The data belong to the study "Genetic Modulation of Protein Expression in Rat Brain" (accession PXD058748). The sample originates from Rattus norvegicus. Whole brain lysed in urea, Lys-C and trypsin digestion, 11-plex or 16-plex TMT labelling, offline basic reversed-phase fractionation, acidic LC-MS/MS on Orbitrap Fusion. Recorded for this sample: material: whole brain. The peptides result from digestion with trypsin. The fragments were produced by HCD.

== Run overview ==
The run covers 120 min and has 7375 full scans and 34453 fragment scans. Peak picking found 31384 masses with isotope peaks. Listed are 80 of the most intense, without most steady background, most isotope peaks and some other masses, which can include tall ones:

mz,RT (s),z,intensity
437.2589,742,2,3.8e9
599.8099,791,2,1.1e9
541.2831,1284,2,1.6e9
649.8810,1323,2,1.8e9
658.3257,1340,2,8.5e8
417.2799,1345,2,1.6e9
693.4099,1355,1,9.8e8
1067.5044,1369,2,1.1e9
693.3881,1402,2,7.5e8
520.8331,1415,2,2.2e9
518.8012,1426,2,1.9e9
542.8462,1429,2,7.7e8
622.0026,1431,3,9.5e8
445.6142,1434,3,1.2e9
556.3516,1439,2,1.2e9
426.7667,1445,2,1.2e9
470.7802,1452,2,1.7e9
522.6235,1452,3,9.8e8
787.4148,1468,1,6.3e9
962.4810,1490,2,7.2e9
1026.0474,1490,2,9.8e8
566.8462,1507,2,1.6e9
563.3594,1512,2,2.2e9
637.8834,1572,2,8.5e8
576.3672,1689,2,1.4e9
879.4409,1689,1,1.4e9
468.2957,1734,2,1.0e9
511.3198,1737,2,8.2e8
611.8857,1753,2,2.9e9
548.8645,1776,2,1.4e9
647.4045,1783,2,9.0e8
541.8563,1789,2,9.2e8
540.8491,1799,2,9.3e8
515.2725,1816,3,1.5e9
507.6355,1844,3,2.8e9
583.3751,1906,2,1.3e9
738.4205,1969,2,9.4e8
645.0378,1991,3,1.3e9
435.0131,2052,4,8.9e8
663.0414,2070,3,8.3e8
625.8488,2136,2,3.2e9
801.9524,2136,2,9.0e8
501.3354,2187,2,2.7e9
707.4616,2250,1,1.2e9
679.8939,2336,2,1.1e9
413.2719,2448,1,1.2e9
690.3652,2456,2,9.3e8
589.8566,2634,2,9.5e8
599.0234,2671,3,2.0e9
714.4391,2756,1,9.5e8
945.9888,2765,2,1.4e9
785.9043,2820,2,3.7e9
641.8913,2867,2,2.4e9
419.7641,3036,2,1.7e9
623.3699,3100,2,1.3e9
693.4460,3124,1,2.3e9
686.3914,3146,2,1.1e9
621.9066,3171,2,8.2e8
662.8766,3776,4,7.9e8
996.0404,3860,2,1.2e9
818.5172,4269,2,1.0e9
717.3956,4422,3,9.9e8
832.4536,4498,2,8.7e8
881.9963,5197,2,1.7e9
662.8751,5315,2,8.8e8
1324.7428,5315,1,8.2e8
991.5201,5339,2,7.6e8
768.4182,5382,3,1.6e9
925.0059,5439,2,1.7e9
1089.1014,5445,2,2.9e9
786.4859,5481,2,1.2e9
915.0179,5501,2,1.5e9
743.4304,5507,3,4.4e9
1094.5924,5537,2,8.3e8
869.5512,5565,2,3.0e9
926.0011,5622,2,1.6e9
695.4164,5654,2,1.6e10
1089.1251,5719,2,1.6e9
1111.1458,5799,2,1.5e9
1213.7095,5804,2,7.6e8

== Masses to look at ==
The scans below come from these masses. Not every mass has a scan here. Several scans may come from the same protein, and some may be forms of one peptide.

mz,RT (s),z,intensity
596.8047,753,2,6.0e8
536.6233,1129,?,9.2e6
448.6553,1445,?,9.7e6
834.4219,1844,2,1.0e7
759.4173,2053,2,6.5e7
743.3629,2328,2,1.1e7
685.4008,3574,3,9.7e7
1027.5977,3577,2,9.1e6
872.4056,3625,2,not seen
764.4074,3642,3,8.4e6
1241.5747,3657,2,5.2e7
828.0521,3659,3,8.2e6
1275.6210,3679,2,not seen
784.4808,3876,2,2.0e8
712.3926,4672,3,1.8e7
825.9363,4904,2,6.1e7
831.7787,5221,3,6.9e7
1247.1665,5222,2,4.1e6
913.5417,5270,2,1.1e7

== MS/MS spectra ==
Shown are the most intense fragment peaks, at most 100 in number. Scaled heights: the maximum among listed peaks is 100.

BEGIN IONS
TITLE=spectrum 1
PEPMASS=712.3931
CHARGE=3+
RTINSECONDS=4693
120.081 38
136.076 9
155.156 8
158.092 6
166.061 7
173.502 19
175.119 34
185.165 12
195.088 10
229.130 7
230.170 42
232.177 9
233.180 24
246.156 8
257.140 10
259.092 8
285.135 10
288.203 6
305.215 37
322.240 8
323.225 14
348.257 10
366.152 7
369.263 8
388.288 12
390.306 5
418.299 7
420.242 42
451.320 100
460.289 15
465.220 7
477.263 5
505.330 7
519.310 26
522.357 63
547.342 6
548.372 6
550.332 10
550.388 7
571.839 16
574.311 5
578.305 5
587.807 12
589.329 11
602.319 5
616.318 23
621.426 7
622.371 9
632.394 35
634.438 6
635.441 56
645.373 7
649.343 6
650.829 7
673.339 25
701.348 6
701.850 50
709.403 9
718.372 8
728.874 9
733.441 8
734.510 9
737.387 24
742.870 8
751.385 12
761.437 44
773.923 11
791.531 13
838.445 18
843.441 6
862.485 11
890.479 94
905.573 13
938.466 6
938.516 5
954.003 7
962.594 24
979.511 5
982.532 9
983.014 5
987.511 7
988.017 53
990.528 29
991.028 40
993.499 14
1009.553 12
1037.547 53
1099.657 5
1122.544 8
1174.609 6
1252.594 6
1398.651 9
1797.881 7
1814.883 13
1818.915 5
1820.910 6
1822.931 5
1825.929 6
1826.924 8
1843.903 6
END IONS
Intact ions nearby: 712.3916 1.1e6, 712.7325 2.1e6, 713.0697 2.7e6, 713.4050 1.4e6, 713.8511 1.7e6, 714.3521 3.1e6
Peaks accounted for:
y1 +R 175.119
y2 +A 246.156
y4 +LT 460.289
y5 +E 589.329
y6 +E 718.372
y8 +FQ 993.499
y9 +E 1122.544
y11 +FE 1398.651
b1²⁺ +[+304.2071]-K[+304.2071] 369.263
b4²⁺ +FEE 571.839
b5²⁺ +F 645.373
b6²⁺ +Q 709.403
b7²⁺ +E 773.923
b8²⁺ +E 838.445
y1-NH3 158.092
y2-NH3 229.130
y6-NH3 701.348
imm F 120.081
whole tag 305.215
Leading candidate: [+304.2071]-K[+304.2071]FEEFQEELTAR (confidence 90%)
From: Spectrin alpha chain, erythrocytic 1 (Spta1, D4A678)

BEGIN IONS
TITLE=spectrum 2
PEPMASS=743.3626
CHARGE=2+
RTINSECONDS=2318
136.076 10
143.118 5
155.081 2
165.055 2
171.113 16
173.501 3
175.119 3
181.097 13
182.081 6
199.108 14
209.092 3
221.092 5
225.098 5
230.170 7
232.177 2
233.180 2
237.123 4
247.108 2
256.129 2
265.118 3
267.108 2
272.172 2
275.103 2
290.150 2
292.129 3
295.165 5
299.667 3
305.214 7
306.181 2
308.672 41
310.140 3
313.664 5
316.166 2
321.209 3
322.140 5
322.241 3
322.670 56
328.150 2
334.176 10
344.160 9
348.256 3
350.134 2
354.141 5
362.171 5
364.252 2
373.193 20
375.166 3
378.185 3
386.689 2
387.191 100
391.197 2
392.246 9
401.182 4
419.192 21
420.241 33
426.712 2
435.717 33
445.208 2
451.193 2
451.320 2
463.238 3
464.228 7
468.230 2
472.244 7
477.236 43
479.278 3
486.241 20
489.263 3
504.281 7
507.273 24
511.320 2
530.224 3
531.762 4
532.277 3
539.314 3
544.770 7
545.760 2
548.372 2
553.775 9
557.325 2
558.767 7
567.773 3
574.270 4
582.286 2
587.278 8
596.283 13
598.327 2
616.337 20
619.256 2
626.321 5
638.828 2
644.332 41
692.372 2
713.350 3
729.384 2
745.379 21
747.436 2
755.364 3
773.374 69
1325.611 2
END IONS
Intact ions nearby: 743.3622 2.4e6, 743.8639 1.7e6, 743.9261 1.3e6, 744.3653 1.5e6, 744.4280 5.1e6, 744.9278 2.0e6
Peaks accounted for:
y1 +Y 182.081
y2 +I 295.165
y6 713.350
b1 +[+304.2071]-D 420.241
b2 +S 507.273
b3 +H 644.332
b4 +E 773.374
b5²⁺ +P 435.717
b6²⁺ +T 486.241
b7²⁺ +Y 567.773
b8²⁺ +G 596.283
y3-H2O 334.176
b2-H2O 489.263
b3-H2O 626.321
b4-H2O 755.364
b5-H2O²⁺ 426.712
b6-H2O²⁺ 477.236
b7-H2O²⁺ 558.767
b8-H2O²⁺ 587.278
a1 392.246
a2 479.278
a3 616.337
a4 745.379
int GI-CO 143.118
int GI 171.113
int PT-H2O 181.097
int PT 199.108
int YG 221.092
int SH 225.098
int TY-CO 237.123
int TY-H2O 247.108
int TY 265.118
int HE 267.108
int EPT-H2O 310.140
int TYG 322.140
int EPT 328.150
int PTY-H2O 344.160
int SHE 354.141
int PTY 362.171
int PTYG 419.192
int SHEP 451.193
int PTYGI 532.277
imm Y 136.076
whole tag 305.214
Leading candidate: [+304.2071]-DSHEPTYGIY (confidence 98%)
From: Large ribosomal subunit protein mL38 (Mrpl38, Q5PQN9)

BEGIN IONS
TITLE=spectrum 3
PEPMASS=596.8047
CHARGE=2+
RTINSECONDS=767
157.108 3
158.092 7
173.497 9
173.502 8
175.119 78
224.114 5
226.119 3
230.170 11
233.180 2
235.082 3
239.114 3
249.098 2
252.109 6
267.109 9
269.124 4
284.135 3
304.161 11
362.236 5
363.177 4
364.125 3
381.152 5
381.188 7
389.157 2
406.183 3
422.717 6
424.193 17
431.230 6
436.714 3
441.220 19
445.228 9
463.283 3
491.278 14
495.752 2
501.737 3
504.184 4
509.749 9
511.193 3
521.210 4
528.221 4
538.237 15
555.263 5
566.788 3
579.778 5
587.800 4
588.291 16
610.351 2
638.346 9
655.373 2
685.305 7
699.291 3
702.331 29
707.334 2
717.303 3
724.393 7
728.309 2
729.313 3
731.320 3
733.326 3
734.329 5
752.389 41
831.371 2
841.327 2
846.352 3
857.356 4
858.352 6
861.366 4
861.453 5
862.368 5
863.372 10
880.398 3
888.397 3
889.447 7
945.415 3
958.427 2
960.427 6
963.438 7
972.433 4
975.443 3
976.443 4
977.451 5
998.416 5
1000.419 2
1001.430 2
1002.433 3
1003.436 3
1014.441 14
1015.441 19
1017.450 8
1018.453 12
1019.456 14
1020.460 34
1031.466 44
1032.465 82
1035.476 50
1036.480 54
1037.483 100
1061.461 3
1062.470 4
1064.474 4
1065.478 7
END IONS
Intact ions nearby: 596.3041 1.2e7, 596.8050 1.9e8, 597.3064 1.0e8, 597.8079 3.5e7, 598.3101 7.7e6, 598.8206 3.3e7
Peaks accounted for:
y1 +R 175.119
y2 +E 304.161
y3 +H 441.220
y4 +N 555.263
y5 +F 702.331
y6 +E 831.371
b1 +[+304.2071]-G 362.236
b2 +E 491.278
b3 +F 638.346
b4 +N 752.389
b5 +H 889.447
b5²⁺ 445.228
b6²⁺ +E 509.749
y1-H2O 157.108
y1-NH3 158.092
y3-NH3 424.193
y4-NH3 538.237
y5-NH3 685.305
b5-NH3²⁺ 436.714
a2 463.283
a3 610.351
a4 724.393
a5 861.453
precursor-H2O²⁺ 587.800
precursor-NH3²⁺ 588.291
int NHE 381.152
int EFNH 528.221
Leading candidate: [+304.2071]-GEFNHER (confidence 99%)
From: Sodium/potassium-transporting ATPase subunit beta-1 (Atp1b1, P07340)

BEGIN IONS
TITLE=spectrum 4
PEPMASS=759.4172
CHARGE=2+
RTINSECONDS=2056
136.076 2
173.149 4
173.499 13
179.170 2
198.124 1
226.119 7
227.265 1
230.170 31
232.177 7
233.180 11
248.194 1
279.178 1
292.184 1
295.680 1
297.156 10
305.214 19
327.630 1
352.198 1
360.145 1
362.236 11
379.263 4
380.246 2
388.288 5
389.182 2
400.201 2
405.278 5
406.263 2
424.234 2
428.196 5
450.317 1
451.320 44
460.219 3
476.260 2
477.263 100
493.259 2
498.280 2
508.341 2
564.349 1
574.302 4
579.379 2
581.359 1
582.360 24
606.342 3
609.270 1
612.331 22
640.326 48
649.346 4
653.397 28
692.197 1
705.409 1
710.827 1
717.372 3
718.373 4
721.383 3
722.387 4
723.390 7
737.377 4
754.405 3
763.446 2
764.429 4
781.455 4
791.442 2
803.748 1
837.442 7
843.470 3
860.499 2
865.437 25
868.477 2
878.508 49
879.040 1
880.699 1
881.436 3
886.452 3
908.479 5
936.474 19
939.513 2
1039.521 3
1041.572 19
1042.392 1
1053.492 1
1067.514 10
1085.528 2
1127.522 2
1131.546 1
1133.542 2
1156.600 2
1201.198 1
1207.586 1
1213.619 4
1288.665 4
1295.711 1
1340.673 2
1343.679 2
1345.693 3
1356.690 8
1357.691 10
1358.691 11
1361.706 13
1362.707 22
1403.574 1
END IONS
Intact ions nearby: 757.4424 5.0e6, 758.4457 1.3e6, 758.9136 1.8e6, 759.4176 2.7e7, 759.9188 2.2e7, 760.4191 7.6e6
Peaks accounted for:
y1 +K[+304.2071] 451.320
y2 +M 582.360
y3 +A 653.397
y4 +Q 781.455
y5 +P 878.508
y6 +Y 1041.572
y7 +D 1156.600
b1 +[+304.2071]-G 362.236
b2 +D 477.263
b3 +Y 640.326
b4 +P 737.377
b5 +Q 865.437
b6 +A 936.474
b7 +M 1067.514
y2-H2O 564.349
y4-H2O 763.446
y4-NH3 764.429
a3 612.331
a5 837.442
a6 908.479
a7 1039.521
int PQ-CO 198.124
int PQ 226.119
int PQA 297.156
int YPQ 389.182
int PQAM 428.196
int YPQA 460.219
imm Y 136.076
whole tag 305.214
Leading candidate: [+304.2071]-GDYPQAMK[+304.2071] (confidence 99%)
From: Stress-induced-phosphoprotein 1 (Stip1, O35814)

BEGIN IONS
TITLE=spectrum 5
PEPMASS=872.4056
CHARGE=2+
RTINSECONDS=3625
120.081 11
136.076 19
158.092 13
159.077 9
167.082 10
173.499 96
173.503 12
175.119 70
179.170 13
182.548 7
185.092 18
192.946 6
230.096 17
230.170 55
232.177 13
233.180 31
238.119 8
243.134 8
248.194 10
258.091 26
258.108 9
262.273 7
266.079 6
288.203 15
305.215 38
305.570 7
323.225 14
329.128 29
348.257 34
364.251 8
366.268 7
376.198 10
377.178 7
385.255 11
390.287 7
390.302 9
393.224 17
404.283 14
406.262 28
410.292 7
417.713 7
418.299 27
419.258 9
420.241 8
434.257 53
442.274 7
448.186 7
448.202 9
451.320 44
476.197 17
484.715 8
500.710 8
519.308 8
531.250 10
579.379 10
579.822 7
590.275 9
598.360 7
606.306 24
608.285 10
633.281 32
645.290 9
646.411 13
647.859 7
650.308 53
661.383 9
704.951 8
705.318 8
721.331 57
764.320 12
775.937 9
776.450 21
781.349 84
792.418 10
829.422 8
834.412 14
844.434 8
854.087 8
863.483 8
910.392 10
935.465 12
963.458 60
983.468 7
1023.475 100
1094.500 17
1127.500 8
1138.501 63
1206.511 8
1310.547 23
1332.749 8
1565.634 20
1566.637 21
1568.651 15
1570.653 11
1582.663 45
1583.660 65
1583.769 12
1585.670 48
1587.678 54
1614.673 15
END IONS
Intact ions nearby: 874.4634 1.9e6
Peaks accounted for:
y1 +R 175.119
y3 +AF 393.224
y5 +PC[+57.0215] 650.308
y6 +M 781.349
y7 +E 910.392
y8 +I 1023.475
y9 +D 1138.501
y11 +GD 1310.547
b1 +[+304.2071]-E 434.257
b3 +GD 606.306
b4 +D 721.331
b5 +I 834.412
b6 +E 963.458
b7 +M 1094.500
y1-NH3 158.092
y3-NH3 376.198
y5-NH3 633.281
y6-NH3 764.320
a1 406.262
a6 935.465
int PC[+57.0215]A 329.128
int PC[+57.0215]AF 476.197
imm F 120.081
whole tag 305.215
Leading candidate: [+304.2071]-EGDDIEMPC[+57.0215]AFR (confidence 99%)
From: V-set and transmembrane domain-containing protein 2B (Vstm2b, D4A3Q0)

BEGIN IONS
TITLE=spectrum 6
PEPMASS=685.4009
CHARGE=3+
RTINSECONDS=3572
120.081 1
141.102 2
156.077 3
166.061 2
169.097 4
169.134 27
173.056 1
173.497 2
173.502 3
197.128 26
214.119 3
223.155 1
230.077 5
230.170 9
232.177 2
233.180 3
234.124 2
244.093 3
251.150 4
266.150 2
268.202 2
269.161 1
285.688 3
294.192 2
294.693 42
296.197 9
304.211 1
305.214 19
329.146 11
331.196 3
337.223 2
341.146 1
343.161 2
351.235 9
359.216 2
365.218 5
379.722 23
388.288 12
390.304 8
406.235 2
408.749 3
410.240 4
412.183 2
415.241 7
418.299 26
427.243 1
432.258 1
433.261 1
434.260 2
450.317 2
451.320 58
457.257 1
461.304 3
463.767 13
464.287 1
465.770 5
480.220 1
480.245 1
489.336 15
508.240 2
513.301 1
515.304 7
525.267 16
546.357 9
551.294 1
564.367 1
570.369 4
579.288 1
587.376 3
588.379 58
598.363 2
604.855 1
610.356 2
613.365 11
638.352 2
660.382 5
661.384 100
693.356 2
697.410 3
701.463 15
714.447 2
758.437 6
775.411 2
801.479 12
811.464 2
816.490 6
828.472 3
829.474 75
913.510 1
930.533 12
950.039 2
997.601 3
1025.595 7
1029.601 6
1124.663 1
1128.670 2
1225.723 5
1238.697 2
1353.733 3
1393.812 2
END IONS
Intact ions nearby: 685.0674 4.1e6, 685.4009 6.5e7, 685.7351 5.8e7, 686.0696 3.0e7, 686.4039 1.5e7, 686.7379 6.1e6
Peaks accounted for:
y1 +K[+304.2071] 451.320
y2 +H 588.379
y2²⁺ 294.693
y3 +I 701.463
y3²⁺ 351.235
y4 +D 816.490
y4²⁺ 408.749
y5 +N 930.533
y5²⁺ 465.770
y6 +V 1029.601
y6²⁺ 515.304
y7 +V 1128.670
y8 +P 1225.723
y8²⁺ 613.365
y10 +PA 1393.812
y10²⁺ 697.410
b1 +[+304.2071]-L 418.299
b2 +A 489.336
b3 +G 546.357
b4 +D 661.384
b5 +P 758.437
b6 +A 829.474
b8 +PV 1025.595
b9 +V 1124.663
b10 +N 1238.697
b11 +D 1353.733
y2-H2O 570.369
y5-NH3 913.510
y5-NH3²⁺ 457.257
y8-NH3²⁺ 604.855
b6-H2O 811.464
a1 390.304
a6 801.479
a8 997.601
int PA-CO 141.102
int PA 169.097
int PV-CO 169.134
int GD 173.056
int PV 197.128
int VN 214.119
int IH-CO 223.155
int ND 230.077
int AGD 244.093
int IH 251.150
int PAP 266.150
int PVV 296.197
int VND 329.146
int AGDP 341.146
int NDI 343.161
int PAPV 365.218
int PVVN 410.240
int PAPVV 464.287
int NDIH 480.220
int PVVND 525.267
int PVVNDI 638.352
whole tag 305.214
Leading candidate: [+304.2071]-LAGDPAPVVNDIHK[+304.2071] (confidence 99%)
From: Dystroglycan 1 (Dag1, F1M8K0)

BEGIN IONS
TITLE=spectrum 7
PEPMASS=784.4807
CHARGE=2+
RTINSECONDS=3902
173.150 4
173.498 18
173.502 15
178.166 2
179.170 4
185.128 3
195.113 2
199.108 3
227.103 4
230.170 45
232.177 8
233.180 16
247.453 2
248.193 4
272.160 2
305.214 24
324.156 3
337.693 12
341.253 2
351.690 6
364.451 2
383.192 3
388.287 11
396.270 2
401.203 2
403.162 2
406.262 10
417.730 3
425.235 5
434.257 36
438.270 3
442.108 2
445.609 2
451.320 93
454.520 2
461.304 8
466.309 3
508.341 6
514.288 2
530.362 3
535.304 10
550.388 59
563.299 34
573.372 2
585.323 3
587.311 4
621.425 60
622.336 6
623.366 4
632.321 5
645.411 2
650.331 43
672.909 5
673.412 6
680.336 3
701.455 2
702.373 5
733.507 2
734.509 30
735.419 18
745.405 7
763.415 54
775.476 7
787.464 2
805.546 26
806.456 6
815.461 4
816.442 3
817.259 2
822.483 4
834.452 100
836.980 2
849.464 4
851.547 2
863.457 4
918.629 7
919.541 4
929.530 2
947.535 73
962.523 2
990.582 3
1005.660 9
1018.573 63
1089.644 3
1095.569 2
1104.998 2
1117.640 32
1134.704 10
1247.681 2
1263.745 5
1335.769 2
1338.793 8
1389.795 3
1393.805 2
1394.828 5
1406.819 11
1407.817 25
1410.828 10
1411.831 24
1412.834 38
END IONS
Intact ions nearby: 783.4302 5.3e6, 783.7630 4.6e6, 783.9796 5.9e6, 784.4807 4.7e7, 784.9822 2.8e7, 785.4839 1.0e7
Peaks accounted for:
y1 +K[+304.2071] 451.320
y2 +V 550.388
y3 +A 621.425
y4 +L 734.509
y5 +A 805.546
y6 +L 918.629
y7 +S 1005.660
y8 +E 1134.704
b1 +[+304.2071]-E 434.257
b2 +E 563.299
b3 +S 650.331
b4 +L 763.415
b5 +A 834.452
b6 +L 947.535
b7 +A 1018.573
b8 +V 1117.640
b3-H2O 632.321
b4-H2O 745.405
b5-H2O 816.442
b6-H2O 929.530
a1 406.262
a2 535.304
a3 622.336
a4 735.419
a5 806.456
a6 919.541
a7 990.582
a8 1089.644
precursor-H2O²⁺ 775.476
int LA 185.128
int SLA 272.160
int ESLA 401.203
whole tag 305.214
Leading candidate: [+304.2071]-EESLALAVK[+304.2071] (confidence 99%)
From: Glutathione S-transferase alpha-4 (Gsta4, P14942)

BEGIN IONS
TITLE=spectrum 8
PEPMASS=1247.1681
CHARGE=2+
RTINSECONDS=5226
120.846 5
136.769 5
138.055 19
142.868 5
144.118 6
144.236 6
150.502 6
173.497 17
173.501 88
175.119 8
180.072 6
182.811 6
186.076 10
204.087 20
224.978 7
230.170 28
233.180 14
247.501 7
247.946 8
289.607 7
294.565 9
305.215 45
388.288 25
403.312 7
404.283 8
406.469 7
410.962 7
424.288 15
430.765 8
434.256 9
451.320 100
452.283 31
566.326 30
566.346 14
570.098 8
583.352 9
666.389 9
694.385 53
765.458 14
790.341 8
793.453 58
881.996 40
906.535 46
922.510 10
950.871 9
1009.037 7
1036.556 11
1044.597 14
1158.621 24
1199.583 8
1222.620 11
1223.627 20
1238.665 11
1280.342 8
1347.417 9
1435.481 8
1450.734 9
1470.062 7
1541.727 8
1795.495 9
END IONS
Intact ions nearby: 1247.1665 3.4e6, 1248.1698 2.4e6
Peaks accounted for:
y1 +K[+304.2071] 451.320
y2 +D 566.346
y6 922.510
y7 +N 1036.556
y9 +GE 1222.620
y11 +DI 1450.734
b1 +[+304.2071]-F 452.283
b2 +N 566.326
b3 +Q 694.385
b4 +V 793.453
b5 +L 906.535
b7 +HD 1158.621
a1 424.288
a3 666.389
a4 765.458
whole tag 305.215
Leading candidate: [+304.2071]-FNQVLHDIGENEGGIDK[+304.2071] (confidence 99%)
From: 1,4-alpha-glucan branching enzyme (Gbe1, A0A0G2JTB2)

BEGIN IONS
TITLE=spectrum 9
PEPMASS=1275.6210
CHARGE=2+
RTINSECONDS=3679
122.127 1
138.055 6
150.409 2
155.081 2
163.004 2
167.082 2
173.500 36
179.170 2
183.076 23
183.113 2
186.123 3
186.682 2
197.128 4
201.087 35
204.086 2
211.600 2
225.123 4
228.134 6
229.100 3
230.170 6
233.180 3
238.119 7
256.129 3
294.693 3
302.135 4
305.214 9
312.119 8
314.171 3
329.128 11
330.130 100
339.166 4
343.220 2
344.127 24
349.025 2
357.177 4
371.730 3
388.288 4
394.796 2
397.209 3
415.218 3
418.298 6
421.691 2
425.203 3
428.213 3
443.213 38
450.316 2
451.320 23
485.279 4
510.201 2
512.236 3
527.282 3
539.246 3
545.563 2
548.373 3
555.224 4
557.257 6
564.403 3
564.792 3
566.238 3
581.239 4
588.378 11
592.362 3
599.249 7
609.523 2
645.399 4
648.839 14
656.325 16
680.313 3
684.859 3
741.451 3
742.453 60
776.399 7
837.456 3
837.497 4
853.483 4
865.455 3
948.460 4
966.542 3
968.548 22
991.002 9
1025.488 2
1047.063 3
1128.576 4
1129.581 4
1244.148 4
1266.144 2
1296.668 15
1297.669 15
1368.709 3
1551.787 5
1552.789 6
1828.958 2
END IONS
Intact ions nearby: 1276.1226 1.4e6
Peaks accounted for:
y1 +K[+304.2071] 451.320
y2 +H 588.378
y3 +G 645.399
y4 +P 742.453
y6 +PE 968.548
y7 +C[+57.0215] 1128.576
y9 +PA 1296.668
y12 +PSA 1551.787
y12²⁺ 776.399
b2 +[+42.0106]-SA 201.087
b3 +E 330.130
b4 +L 443.213
b5 +N 557.257
b6 +V 656.325
y5-H2O 853.483
b2-H2O 183.076
b3-H2O 312.119
b4-H2O 425.203
b5-H2O 539.246
a3 302.135
a4 415.218
int PG 155.081
int VP 197.128
int LN 228.134
int PM 229.100
int PSA-H2O 238.119
int PSA 256.129
int AEL 314.171
int PAC[+57.0215] 329.128
int ELN-H2O 339.166
int PMD 344.127
int ELN 357.177
int AELN 428.213
int PAC[+57.0215]PE 555.224
int PMDPSA 599.249
whole tag 305.214
y7 iso1 1129.581
y9 iso1 1297.669
y12 iso1 1552.789
Leading candidate: [+42.0106]-SAELNVPMDPSAPAC[+57.0215]PEPGHK[+304.2071] (confidence 99%)
From: Calcium release-activated calcium modulator 2 protein (Orai2, B2ZDP9)

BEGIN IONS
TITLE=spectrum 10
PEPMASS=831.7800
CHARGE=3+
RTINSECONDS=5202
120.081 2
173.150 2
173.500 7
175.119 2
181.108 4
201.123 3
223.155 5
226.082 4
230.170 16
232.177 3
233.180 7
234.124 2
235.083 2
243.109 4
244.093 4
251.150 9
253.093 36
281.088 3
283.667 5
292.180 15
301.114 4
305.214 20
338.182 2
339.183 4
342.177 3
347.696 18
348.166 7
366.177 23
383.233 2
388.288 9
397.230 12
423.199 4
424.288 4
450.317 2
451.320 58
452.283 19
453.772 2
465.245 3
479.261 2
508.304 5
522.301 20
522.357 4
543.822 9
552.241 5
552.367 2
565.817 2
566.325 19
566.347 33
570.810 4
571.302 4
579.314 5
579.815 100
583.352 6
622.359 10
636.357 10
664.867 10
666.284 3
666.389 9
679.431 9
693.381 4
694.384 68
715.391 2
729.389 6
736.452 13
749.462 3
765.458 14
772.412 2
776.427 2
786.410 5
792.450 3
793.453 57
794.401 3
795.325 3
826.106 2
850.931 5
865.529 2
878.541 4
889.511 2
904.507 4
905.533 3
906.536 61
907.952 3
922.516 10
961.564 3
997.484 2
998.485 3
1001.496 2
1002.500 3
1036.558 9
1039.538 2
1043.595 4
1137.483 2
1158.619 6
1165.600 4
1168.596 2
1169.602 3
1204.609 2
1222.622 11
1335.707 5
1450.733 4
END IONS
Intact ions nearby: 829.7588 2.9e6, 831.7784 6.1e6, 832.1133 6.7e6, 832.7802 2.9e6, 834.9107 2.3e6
Same neutral mass as scan 8, in a different charge state and at about the same time. Recurring here: scan 8's b5, b7, y1, y2, y6, y7, y9 and y11.
Peaks accounted for:
y1 +K[+304.2071] 451.320
y2 +D 566.347
y3 +I 679.431
y4 +G 736.452
y6 +EG 922.516
y7 +N 1036.558
y8 +E 1165.600
y9 +G 1222.622
y10 +I 1335.707
y11 +D 1450.733
y12²⁺ +H 794.401
b1 +[+304.2071]-F 452.283
b2 +N 566.325
b3 +Q 694.384
b4 +V 793.453
b5 +L 906.536
b6 +H 1043.595
b6²⁺ 522.301
b7 +D 1158.619
b7²⁺ 579.815
b8²⁺ +I 636.357
b9²⁺ +G 664.867
b10²⁺ +E 729.389
b11²⁺ +N 786.410
b12²⁺ +E 850.931
b14²⁺ +GG 907.952
y6-H2O 904.507
y9-H2O 1204.609
b4-NH3 776.427
b5-NH3 889.511
b7-H2O²⁺ 570.810
b7-NH3²⁺ 571.302
a1 424.288
a3 666.389
a4 765.458
a5 878.541
precursor-NH3³⁺ 826.106
int LH-CO 223.155
int EN-H2O 226.082
int NQ 243.109
int EN 244.093
int LH 251.150
int HD 253.093
int GEN 301.114
int NQV 342.177
int LHD 366.177
int HDIG 423.199
int VLHD 465.245
int LHDI 479.261
imm F 120.081
whole tag 305.214
Leading candidate: [+304.2071]-FNQVLHDIGENEGGIDK[+304.2071] (confidence 99%)
From: 1,4-alpha-glucan branching enzyme (Gbe1, A0A0G2JTB2)

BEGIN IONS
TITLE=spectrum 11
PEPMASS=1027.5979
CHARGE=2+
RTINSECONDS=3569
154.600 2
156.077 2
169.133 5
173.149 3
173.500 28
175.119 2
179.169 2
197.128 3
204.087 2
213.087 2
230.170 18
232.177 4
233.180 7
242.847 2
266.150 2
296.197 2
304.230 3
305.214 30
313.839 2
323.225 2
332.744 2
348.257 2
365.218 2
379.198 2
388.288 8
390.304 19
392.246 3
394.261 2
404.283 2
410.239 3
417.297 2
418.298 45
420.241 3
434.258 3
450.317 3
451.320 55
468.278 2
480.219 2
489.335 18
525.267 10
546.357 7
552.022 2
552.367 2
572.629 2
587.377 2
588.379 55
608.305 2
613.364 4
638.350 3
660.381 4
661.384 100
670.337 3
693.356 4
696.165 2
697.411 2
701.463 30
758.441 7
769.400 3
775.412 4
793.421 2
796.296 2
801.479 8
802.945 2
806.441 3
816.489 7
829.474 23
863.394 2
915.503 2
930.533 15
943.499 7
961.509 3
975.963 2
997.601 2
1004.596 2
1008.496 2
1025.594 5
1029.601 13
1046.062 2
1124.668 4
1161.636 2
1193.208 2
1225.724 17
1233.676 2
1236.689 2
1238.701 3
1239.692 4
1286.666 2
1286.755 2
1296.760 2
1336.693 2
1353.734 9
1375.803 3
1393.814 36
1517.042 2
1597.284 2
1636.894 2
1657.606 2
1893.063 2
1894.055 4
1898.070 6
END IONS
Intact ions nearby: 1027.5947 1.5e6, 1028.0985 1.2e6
Same neutral mass as scan 6, at another charge and at about the same time. The peaks in common include scan 6's y3, y4, y5, y6, y8, y8²⁺, y10 and y10²⁺.
Peaks accounted for:
y1 +K[+304.2071] 451.320
y2 +H 588.379
y3 +I 701.463
y4 +D 816.489
y5 +N 930.533
y6 +V 1029.601
y8 +PV 1225.724
y8²⁺ 613.364
y9 +A 1296.760
y10 +P 1393.814
y10²⁺ 697.411
y13 +AGD 1636.894
b1 +[+304.2071]-L 418.298
b2 +A 489.335
b3 +G 546.357
b4 +D 661.384
b5 +P 758.441
b6 +A 829.474
b8 +PV 1025.594
b9 +V 1124.668
b10 +N 1238.701
b11 +D 1353.734
y10-H2O 1375.803
a1 390.304
a6 801.479
a8 997.601
int PV-CO 169.133
int PV 197.128
int DP 213.087
int PAP 266.150
int PVV 296.197
int PAPV 365.218
int PVVN 410.239
int NDIH 480.219
int PVVND 525.267
int PVVNDI 638.350
whole tag 305.214
Leading candidate: [+304.2071]-LAGDPAPVVNDIHK[+304.2071] (confidence 99%)
From: Dystroglycan 1 (Dag1, F1M8K0)

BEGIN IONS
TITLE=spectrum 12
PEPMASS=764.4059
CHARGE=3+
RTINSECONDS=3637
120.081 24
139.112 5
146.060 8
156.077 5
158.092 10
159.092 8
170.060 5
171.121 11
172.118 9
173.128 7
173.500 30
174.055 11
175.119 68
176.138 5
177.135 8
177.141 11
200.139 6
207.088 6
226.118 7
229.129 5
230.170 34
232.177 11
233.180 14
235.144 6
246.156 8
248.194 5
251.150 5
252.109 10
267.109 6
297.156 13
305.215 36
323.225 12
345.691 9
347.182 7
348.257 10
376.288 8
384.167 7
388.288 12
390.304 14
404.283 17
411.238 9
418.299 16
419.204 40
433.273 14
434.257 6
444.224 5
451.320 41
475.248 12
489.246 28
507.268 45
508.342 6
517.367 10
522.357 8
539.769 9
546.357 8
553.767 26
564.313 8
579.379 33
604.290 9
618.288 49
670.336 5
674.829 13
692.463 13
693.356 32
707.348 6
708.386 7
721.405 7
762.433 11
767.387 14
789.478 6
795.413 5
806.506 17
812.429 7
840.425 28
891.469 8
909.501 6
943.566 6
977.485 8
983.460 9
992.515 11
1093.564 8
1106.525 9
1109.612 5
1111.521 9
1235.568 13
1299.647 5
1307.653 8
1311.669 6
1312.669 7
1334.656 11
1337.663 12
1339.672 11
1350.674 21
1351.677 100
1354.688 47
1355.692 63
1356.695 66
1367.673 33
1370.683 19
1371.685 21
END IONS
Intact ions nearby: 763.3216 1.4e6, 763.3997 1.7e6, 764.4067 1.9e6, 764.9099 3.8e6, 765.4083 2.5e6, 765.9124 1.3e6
Peaks accounted for:
y1 +K[+304.2071] 451.320
y2 +A 522.357
y3 +G 579.379
y4 +L 692.463
y5 +N 806.506
y6 +H 943.566
b2 +[+304.2071]-AG 433.273
b3 +M 564.313
b4 +E 693.356
b5 +F 840.425
b6 +H 977.485
b6²⁺ 489.246
b7 +E 1106.525
b7²⁺ 553.767
b8 +E 1235.568
b8²⁺ 618.288
b9²⁺ +L 674.829
y5-NH3 789.478
a1 348.257
a5 812.429
imm F 120.081
whole tag 305.215
Leading candidate: [+304.2071]-AGMEFHEELHNLGAK[+304.2071] (confidence 99%)
From: Inactive phospholipase C-like protein 1 (Plcl1, Q62688)

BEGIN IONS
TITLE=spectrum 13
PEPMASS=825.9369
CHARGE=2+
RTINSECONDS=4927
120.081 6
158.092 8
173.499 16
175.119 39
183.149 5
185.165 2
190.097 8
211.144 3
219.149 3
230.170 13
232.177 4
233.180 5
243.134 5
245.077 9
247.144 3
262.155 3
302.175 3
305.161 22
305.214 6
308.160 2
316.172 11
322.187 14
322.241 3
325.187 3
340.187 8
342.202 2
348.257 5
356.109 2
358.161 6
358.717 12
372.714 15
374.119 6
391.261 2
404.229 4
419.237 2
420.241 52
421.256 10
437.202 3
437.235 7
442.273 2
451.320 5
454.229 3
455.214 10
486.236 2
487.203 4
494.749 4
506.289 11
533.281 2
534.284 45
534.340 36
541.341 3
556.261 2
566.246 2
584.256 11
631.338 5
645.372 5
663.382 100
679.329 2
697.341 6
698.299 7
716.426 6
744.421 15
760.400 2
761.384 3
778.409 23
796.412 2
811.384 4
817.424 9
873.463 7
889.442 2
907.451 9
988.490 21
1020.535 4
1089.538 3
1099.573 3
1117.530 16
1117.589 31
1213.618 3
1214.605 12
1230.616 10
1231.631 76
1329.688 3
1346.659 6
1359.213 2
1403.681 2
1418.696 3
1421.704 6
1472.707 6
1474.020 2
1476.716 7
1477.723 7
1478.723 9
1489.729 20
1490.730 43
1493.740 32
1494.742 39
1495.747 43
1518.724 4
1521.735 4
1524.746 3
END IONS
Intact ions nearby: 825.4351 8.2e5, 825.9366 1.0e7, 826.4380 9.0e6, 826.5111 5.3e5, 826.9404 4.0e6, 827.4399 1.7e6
Peaks accounted for:
y1 +R 175.119
y2 +F 322.187
y3 +V 421.256
y4 +L 534.340
y5 +E 663.382
y6 +D 778.409
y7 +E 907.451
y7²⁺ 454.229
y8 +I 1020.535
y9 +P 1117.589
y10 +N 1231.631
b1 +[+304.2071]-D 420.241
b2 +N 534.284
b3 +P 631.338
b4 +I 744.421
b5 +E 873.463
b6 +D 988.490
b7 +E 1117.530
b8 +L 1230.616
b9 +V 1329.688
y1-NH3 158.092
y2-NH3 305.161
y3-NH3 404.229
y5-H2O 645.372
y6-H2O 760.400
y6-NH3 761.384
y7-H2O 889.442
y9-H2O 1099.573
y10-H2O 1213.618
y10-NH3 1214.605
a2 506.289
a4 716.426
a7 1089.538
precursor-NH3²⁺ 817.424
int PI-CO 183.149
int PI 211.144
int VF-CO 219.149
int IE 243.134
int ED 245.077
int VF 247.144
int NPI 325.187
int PIE 340.187
int ELV 342.202
int EDE-H2O 356.109
int IED 358.161
int EDE 374.119
int PIED 455.214
int IEDE 487.203
int PIEDE 584.256
int PIEDEL 697.341
imm F 120.081
whole tag 305.214
Leading candidate: [+304.2071]-DNPIEDELVFR (confidence 99%)
From: RING-type E3 ubiquitin transferase (Trim3, G3V8D6)

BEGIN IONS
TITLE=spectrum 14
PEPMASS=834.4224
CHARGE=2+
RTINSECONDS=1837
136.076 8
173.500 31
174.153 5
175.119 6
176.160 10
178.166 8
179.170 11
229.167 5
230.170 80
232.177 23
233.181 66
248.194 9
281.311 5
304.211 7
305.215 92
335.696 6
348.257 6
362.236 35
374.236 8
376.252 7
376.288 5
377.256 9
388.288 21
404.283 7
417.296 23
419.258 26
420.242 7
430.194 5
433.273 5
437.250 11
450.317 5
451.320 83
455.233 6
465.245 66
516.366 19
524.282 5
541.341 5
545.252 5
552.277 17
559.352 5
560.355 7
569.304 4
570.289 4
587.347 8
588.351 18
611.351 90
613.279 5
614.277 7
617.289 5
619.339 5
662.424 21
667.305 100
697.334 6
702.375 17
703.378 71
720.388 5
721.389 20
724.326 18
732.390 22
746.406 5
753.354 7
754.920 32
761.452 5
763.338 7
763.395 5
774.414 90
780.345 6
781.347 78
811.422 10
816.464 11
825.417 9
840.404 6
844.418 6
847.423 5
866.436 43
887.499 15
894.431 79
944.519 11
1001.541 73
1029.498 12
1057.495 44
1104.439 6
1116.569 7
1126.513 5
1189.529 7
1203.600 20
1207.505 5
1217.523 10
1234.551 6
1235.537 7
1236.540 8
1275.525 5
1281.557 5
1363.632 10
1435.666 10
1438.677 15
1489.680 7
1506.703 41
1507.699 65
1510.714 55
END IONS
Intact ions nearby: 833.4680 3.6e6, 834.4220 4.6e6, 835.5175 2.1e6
Peaks accounted for:
y1 +K[+304.2071] 451.320
y2 +C[+57.0215] 611.351
y3 +Y 774.414
y4 +I 887.499
y5 +G 944.519
y6 +G 1001.541
y7 +D 1116.569
y8 +S 1203.600
b1 +[+304.2071]-C[+57.0215] 465.245
b2 +S 552.277
b3 +D 667.305
b4 +G 724.326
b5 +G 781.347
b6 +I 894.431
b7 +Y 1057.495
b8 +C[+57.0215] 1217.523
b5-H2O 763.338
a1 437.250
a2 524.282
a5 753.354
a6 866.436
a7 1029.498
a8 1189.529
precursor-H2O²⁺ 825.417
imm Y 136.076
whole tag 305.215
Leading candidate: [+304.2071]-C[+57.0215]SDGGIYC[+57.0215]K[+304.2071] (confidence 99%)
From: 1,4-alpha-glucan branching enzyme (Gbe1, A0A0G2JTB2)

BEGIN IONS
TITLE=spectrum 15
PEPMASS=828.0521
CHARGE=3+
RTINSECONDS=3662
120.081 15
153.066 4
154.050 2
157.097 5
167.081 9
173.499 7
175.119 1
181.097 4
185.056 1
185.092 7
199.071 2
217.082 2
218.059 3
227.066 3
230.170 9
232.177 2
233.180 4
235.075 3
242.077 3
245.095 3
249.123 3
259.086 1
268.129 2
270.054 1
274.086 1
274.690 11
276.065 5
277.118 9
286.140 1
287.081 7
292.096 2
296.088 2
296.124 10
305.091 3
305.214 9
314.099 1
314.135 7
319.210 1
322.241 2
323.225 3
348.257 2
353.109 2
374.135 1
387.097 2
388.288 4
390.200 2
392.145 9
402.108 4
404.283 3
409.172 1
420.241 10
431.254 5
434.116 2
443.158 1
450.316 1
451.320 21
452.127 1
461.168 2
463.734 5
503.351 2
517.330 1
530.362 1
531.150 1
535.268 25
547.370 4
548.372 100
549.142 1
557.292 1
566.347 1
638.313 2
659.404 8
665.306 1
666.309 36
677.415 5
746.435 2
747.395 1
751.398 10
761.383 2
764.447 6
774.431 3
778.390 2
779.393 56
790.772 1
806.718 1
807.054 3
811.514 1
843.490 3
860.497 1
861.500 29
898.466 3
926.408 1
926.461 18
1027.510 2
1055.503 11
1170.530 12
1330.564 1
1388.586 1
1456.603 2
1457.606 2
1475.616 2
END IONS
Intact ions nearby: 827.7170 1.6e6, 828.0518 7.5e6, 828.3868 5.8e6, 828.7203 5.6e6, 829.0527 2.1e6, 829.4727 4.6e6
Peaks accounted for:
y1 +K[+304.2071] 451.320
y2 +P 548.372
y2²⁺ 274.690
y3 +E 677.415
y4 +S 764.447
y5 +P 861.500
y5²⁺ 431.254
b1 +[+304.2071]-D 420.241
b2 +D 535.268
b3 +M 666.309
b4 +I 779.393
b5 +F 926.461
b6 +E 1055.503
b7 +D 1170.530
b8 +C[+57.0215] 1330.564
y2-H2O 530.362
y3-H2O 659.404
y4-H2O 746.435
y5-H2O 843.490
b4-H2O 761.383
b10-H2O 1456.603
a3 638.313
a4 751.398
a5 898.466
a6 1027.510
precursor-CH4SO³⁺ 806.718
int PS-CO 157.097
int PS-H2O 167.081
int PS 185.092
int SE-H2O 199.071
int SE 217.082
int C[+57.0215]G 218.059
int SM[+15.9949] 235.075
int M[+15.9949]P 245.095
int FE-CO 249.123
int GSM[+15.9949]-H2O 274.086
int DC[+57.0215] 276.065
int FE 277.118
int C[+57.0215]GS-H2O 287.081
int GSM[+15.9949] 292.096
int PSE-H2O 296.124
int C[+57.0215]GS 305.091
int PSE 314.135
int FED-H2O 374.135
int IFE 390.200
int FED 392.145
int C[+57.0215]GSM[+15.9949] 452.127
int M[+15.9949]PSE 461.168
imm F 120.081
whole tag 305.214
precursor-CH4SO³⁺ iso1 807.054
b10-H2O iso1 1457.606
Leading candidate: [+304.2071]-DDMIFEDC[+57.0215]GSM[+15.9949]PSEPK[+304.2071] (confidence 99%)
From: Sodium/potassium-transporting ATPase subunit beta-1 (Atp1b1, P07340)

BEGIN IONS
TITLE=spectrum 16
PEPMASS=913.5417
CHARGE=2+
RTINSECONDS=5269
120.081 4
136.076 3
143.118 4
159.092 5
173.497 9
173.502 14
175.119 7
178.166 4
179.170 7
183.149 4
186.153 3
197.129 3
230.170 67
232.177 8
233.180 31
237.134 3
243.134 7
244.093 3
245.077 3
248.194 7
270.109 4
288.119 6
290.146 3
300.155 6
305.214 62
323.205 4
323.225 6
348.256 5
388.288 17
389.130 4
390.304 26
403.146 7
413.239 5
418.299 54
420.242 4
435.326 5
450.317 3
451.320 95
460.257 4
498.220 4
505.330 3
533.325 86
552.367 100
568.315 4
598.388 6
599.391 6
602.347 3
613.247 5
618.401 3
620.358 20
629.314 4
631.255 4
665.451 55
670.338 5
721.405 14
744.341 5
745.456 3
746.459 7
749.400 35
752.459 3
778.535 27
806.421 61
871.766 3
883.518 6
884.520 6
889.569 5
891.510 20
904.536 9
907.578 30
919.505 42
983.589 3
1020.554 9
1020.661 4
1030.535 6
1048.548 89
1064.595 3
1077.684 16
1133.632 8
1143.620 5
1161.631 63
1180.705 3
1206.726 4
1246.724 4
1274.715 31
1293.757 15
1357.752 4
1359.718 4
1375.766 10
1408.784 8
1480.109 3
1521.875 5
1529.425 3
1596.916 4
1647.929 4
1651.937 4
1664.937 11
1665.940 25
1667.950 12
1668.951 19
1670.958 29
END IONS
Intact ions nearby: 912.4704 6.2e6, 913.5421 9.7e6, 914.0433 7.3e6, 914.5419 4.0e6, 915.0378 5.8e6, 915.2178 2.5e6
Peaks accounted for:
y1 +K[+304.2071] 451.320
y2 +T 552.367
y3 +I 665.451
y4 +L 778.535
y5 +E 907.578
y6 +I 1020.661
y7 +G 1077.684
y8 +E 1206.726
y9 +S 1293.757
y10 +D 1408.784
b1 +[+304.2071]-L 418.299
b2 +D 533.325
b3 +S 620.358
b4 +E 749.400
b5 +G 806.421
b6 +I 919.505
b7 +E 1048.548
b8 +L 1161.631
b9 +I 1274.715
b10 +T 1375.766
y5-H2O 889.569
b3-H2O 602.347
b7-H2O 1030.535
b8-H2O 1143.620
b10-H2O 1357.752
a1 390.304
a2 505.330
a4 721.405
a6 891.510
a7 1020.554
a8 1133.632
a9 1246.724
precursor-H2O²⁺ 904.536
int IE 243.134
int EGI 300.155
int DSEG 389.130
int GIEL 413.239
whole tag 305.214
Leading candidate: [+304.2071]-LDSEGIELITK[+304.2071] (confidence 99%)
From: Cyclin-dependent kinase 17 (Cdk17, O35831)

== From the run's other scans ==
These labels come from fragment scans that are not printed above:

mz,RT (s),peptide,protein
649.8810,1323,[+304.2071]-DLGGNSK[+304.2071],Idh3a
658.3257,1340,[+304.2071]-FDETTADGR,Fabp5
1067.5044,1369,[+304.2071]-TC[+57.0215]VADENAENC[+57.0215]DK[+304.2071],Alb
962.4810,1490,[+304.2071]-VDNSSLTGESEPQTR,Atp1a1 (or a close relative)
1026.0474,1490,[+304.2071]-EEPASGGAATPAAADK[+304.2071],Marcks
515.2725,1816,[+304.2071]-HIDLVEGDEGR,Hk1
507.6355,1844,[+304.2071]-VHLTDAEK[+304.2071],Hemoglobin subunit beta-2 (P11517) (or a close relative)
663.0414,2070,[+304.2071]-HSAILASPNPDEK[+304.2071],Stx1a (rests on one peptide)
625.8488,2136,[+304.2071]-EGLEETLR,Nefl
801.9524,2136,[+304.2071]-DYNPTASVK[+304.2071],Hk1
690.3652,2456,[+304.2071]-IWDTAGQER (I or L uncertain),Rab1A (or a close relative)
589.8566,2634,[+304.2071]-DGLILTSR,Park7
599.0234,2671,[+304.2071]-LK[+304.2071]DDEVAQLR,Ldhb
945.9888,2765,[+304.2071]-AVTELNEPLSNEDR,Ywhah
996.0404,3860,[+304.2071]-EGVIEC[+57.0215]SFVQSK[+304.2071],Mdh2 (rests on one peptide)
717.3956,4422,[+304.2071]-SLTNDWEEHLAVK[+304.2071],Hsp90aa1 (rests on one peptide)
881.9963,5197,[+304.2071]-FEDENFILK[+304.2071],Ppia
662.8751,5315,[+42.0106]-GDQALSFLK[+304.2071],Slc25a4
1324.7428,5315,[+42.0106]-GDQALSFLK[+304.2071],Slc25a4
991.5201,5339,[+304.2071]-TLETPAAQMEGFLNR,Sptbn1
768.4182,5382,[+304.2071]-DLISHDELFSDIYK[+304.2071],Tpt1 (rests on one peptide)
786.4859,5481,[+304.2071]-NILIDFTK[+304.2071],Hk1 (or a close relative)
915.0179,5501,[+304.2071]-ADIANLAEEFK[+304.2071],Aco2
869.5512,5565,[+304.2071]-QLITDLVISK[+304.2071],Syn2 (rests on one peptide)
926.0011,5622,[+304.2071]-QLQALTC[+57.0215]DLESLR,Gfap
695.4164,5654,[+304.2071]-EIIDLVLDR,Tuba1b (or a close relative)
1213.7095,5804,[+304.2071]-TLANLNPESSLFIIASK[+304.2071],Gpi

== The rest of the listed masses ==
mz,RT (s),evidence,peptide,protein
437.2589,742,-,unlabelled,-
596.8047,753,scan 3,[+304.2071]-GEFNHER,Atp1b1
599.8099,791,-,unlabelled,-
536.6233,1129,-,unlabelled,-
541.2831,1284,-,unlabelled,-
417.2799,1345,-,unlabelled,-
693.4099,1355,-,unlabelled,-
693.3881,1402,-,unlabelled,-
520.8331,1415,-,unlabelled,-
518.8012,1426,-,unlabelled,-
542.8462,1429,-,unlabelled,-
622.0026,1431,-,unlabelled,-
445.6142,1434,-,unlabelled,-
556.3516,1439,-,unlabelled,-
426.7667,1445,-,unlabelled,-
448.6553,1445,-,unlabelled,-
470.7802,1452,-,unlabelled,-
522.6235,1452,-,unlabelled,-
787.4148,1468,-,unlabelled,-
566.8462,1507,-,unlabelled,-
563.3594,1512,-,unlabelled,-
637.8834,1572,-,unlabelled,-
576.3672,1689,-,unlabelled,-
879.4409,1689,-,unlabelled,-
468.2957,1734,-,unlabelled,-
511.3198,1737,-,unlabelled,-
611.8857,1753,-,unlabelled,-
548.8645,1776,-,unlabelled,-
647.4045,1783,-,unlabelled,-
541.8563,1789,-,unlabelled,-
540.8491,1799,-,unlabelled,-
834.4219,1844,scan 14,[+304.2071]-C[+57.0215]SDGGIYC[+57.0215]K[+304.2071],Gbe1
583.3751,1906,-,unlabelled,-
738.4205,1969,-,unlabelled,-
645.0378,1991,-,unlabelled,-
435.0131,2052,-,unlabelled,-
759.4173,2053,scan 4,[+304.2071]-GDYPQAMK[+304.2071],Stip1
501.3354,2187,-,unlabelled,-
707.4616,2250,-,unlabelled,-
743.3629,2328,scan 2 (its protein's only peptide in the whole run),[+304.2071]-DSHEPTYGIY,Mrpl38 (rests on one peptide)
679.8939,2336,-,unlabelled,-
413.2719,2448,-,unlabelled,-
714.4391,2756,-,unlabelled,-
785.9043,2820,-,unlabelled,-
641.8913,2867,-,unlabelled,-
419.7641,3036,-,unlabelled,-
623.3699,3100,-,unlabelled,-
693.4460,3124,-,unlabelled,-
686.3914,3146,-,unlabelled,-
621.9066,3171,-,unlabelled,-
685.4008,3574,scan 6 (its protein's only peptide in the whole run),[+304.2071]-LAGDPAPVVNDIHK[+304.2071],Dag1 (rests on one peptide)
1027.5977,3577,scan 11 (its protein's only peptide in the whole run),[+304.2071]-LAGDPAPVVNDIHK[+304.2071],Dag1 (rests on one peptide)
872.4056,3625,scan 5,[+304.2071]-EGDDIEMPC[+57.0215]AFR,Vstm2b
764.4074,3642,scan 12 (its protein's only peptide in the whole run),[+304.2071]-AGMEFHEELHNLGAK[+304.2071],Plcl1 (rests on one peptide)
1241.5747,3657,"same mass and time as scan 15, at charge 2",[+304.2071]-DDMIFEDC[+57.0215]GSM[+15.9949]PSEPK[+304.2071],Atp1b1
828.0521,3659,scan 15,[+304.2071]-DDMIFEDC[+57.0215]GSM[+15.9949]PSEPK[+304.2071],Atp1b1
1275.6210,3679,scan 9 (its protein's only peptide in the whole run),[+42.0106]-SAELNVPMDPSAPAC[+57.0215]PEPGHK[+304.2071],Orai2 (rests on one peptide)
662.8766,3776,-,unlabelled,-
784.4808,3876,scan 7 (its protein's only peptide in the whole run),[+304.2071]-EESLALAVK[+304.2071],Gsta4 (rests on one peptide)
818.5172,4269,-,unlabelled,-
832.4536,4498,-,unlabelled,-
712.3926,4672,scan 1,[+304.2071]-K[+304.2071]FEEFQEELTAR,Spta1
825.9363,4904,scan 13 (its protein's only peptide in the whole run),[+304.2071]-DNPIEDELVFR,Trim3 (rests on one peptide)
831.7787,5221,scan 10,[+304.2071]-FNQVLHDIGENEGGIDK[+304.2071],Gbe1
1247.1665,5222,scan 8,[+304.2071]-FNQVLHDIGENEGGIDK[+304.2071],Gbe1
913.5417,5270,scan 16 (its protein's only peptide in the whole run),[+304.2071]-LDSEGIELITK[+304.2071],Cdk17 (rests on one peptide)
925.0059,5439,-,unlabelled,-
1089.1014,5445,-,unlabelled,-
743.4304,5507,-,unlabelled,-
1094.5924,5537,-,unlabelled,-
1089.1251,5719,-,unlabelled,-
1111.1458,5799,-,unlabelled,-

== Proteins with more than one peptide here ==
- Scans 3 and 15: 2 peptides of Sodium/potassium-transporting ATPase subunit beta-1 (Atp1b1, P07340). These scans cover residues 119-134 and 137-143 of its 304 residues.
- Scans 8, 10 and 14: 2 peptides of 1,4-alpha-glucan branching enzyme (Gbe1, A0A0G2JTB2). These scans cover residues 52-68 and 81-89 of its 727 residues.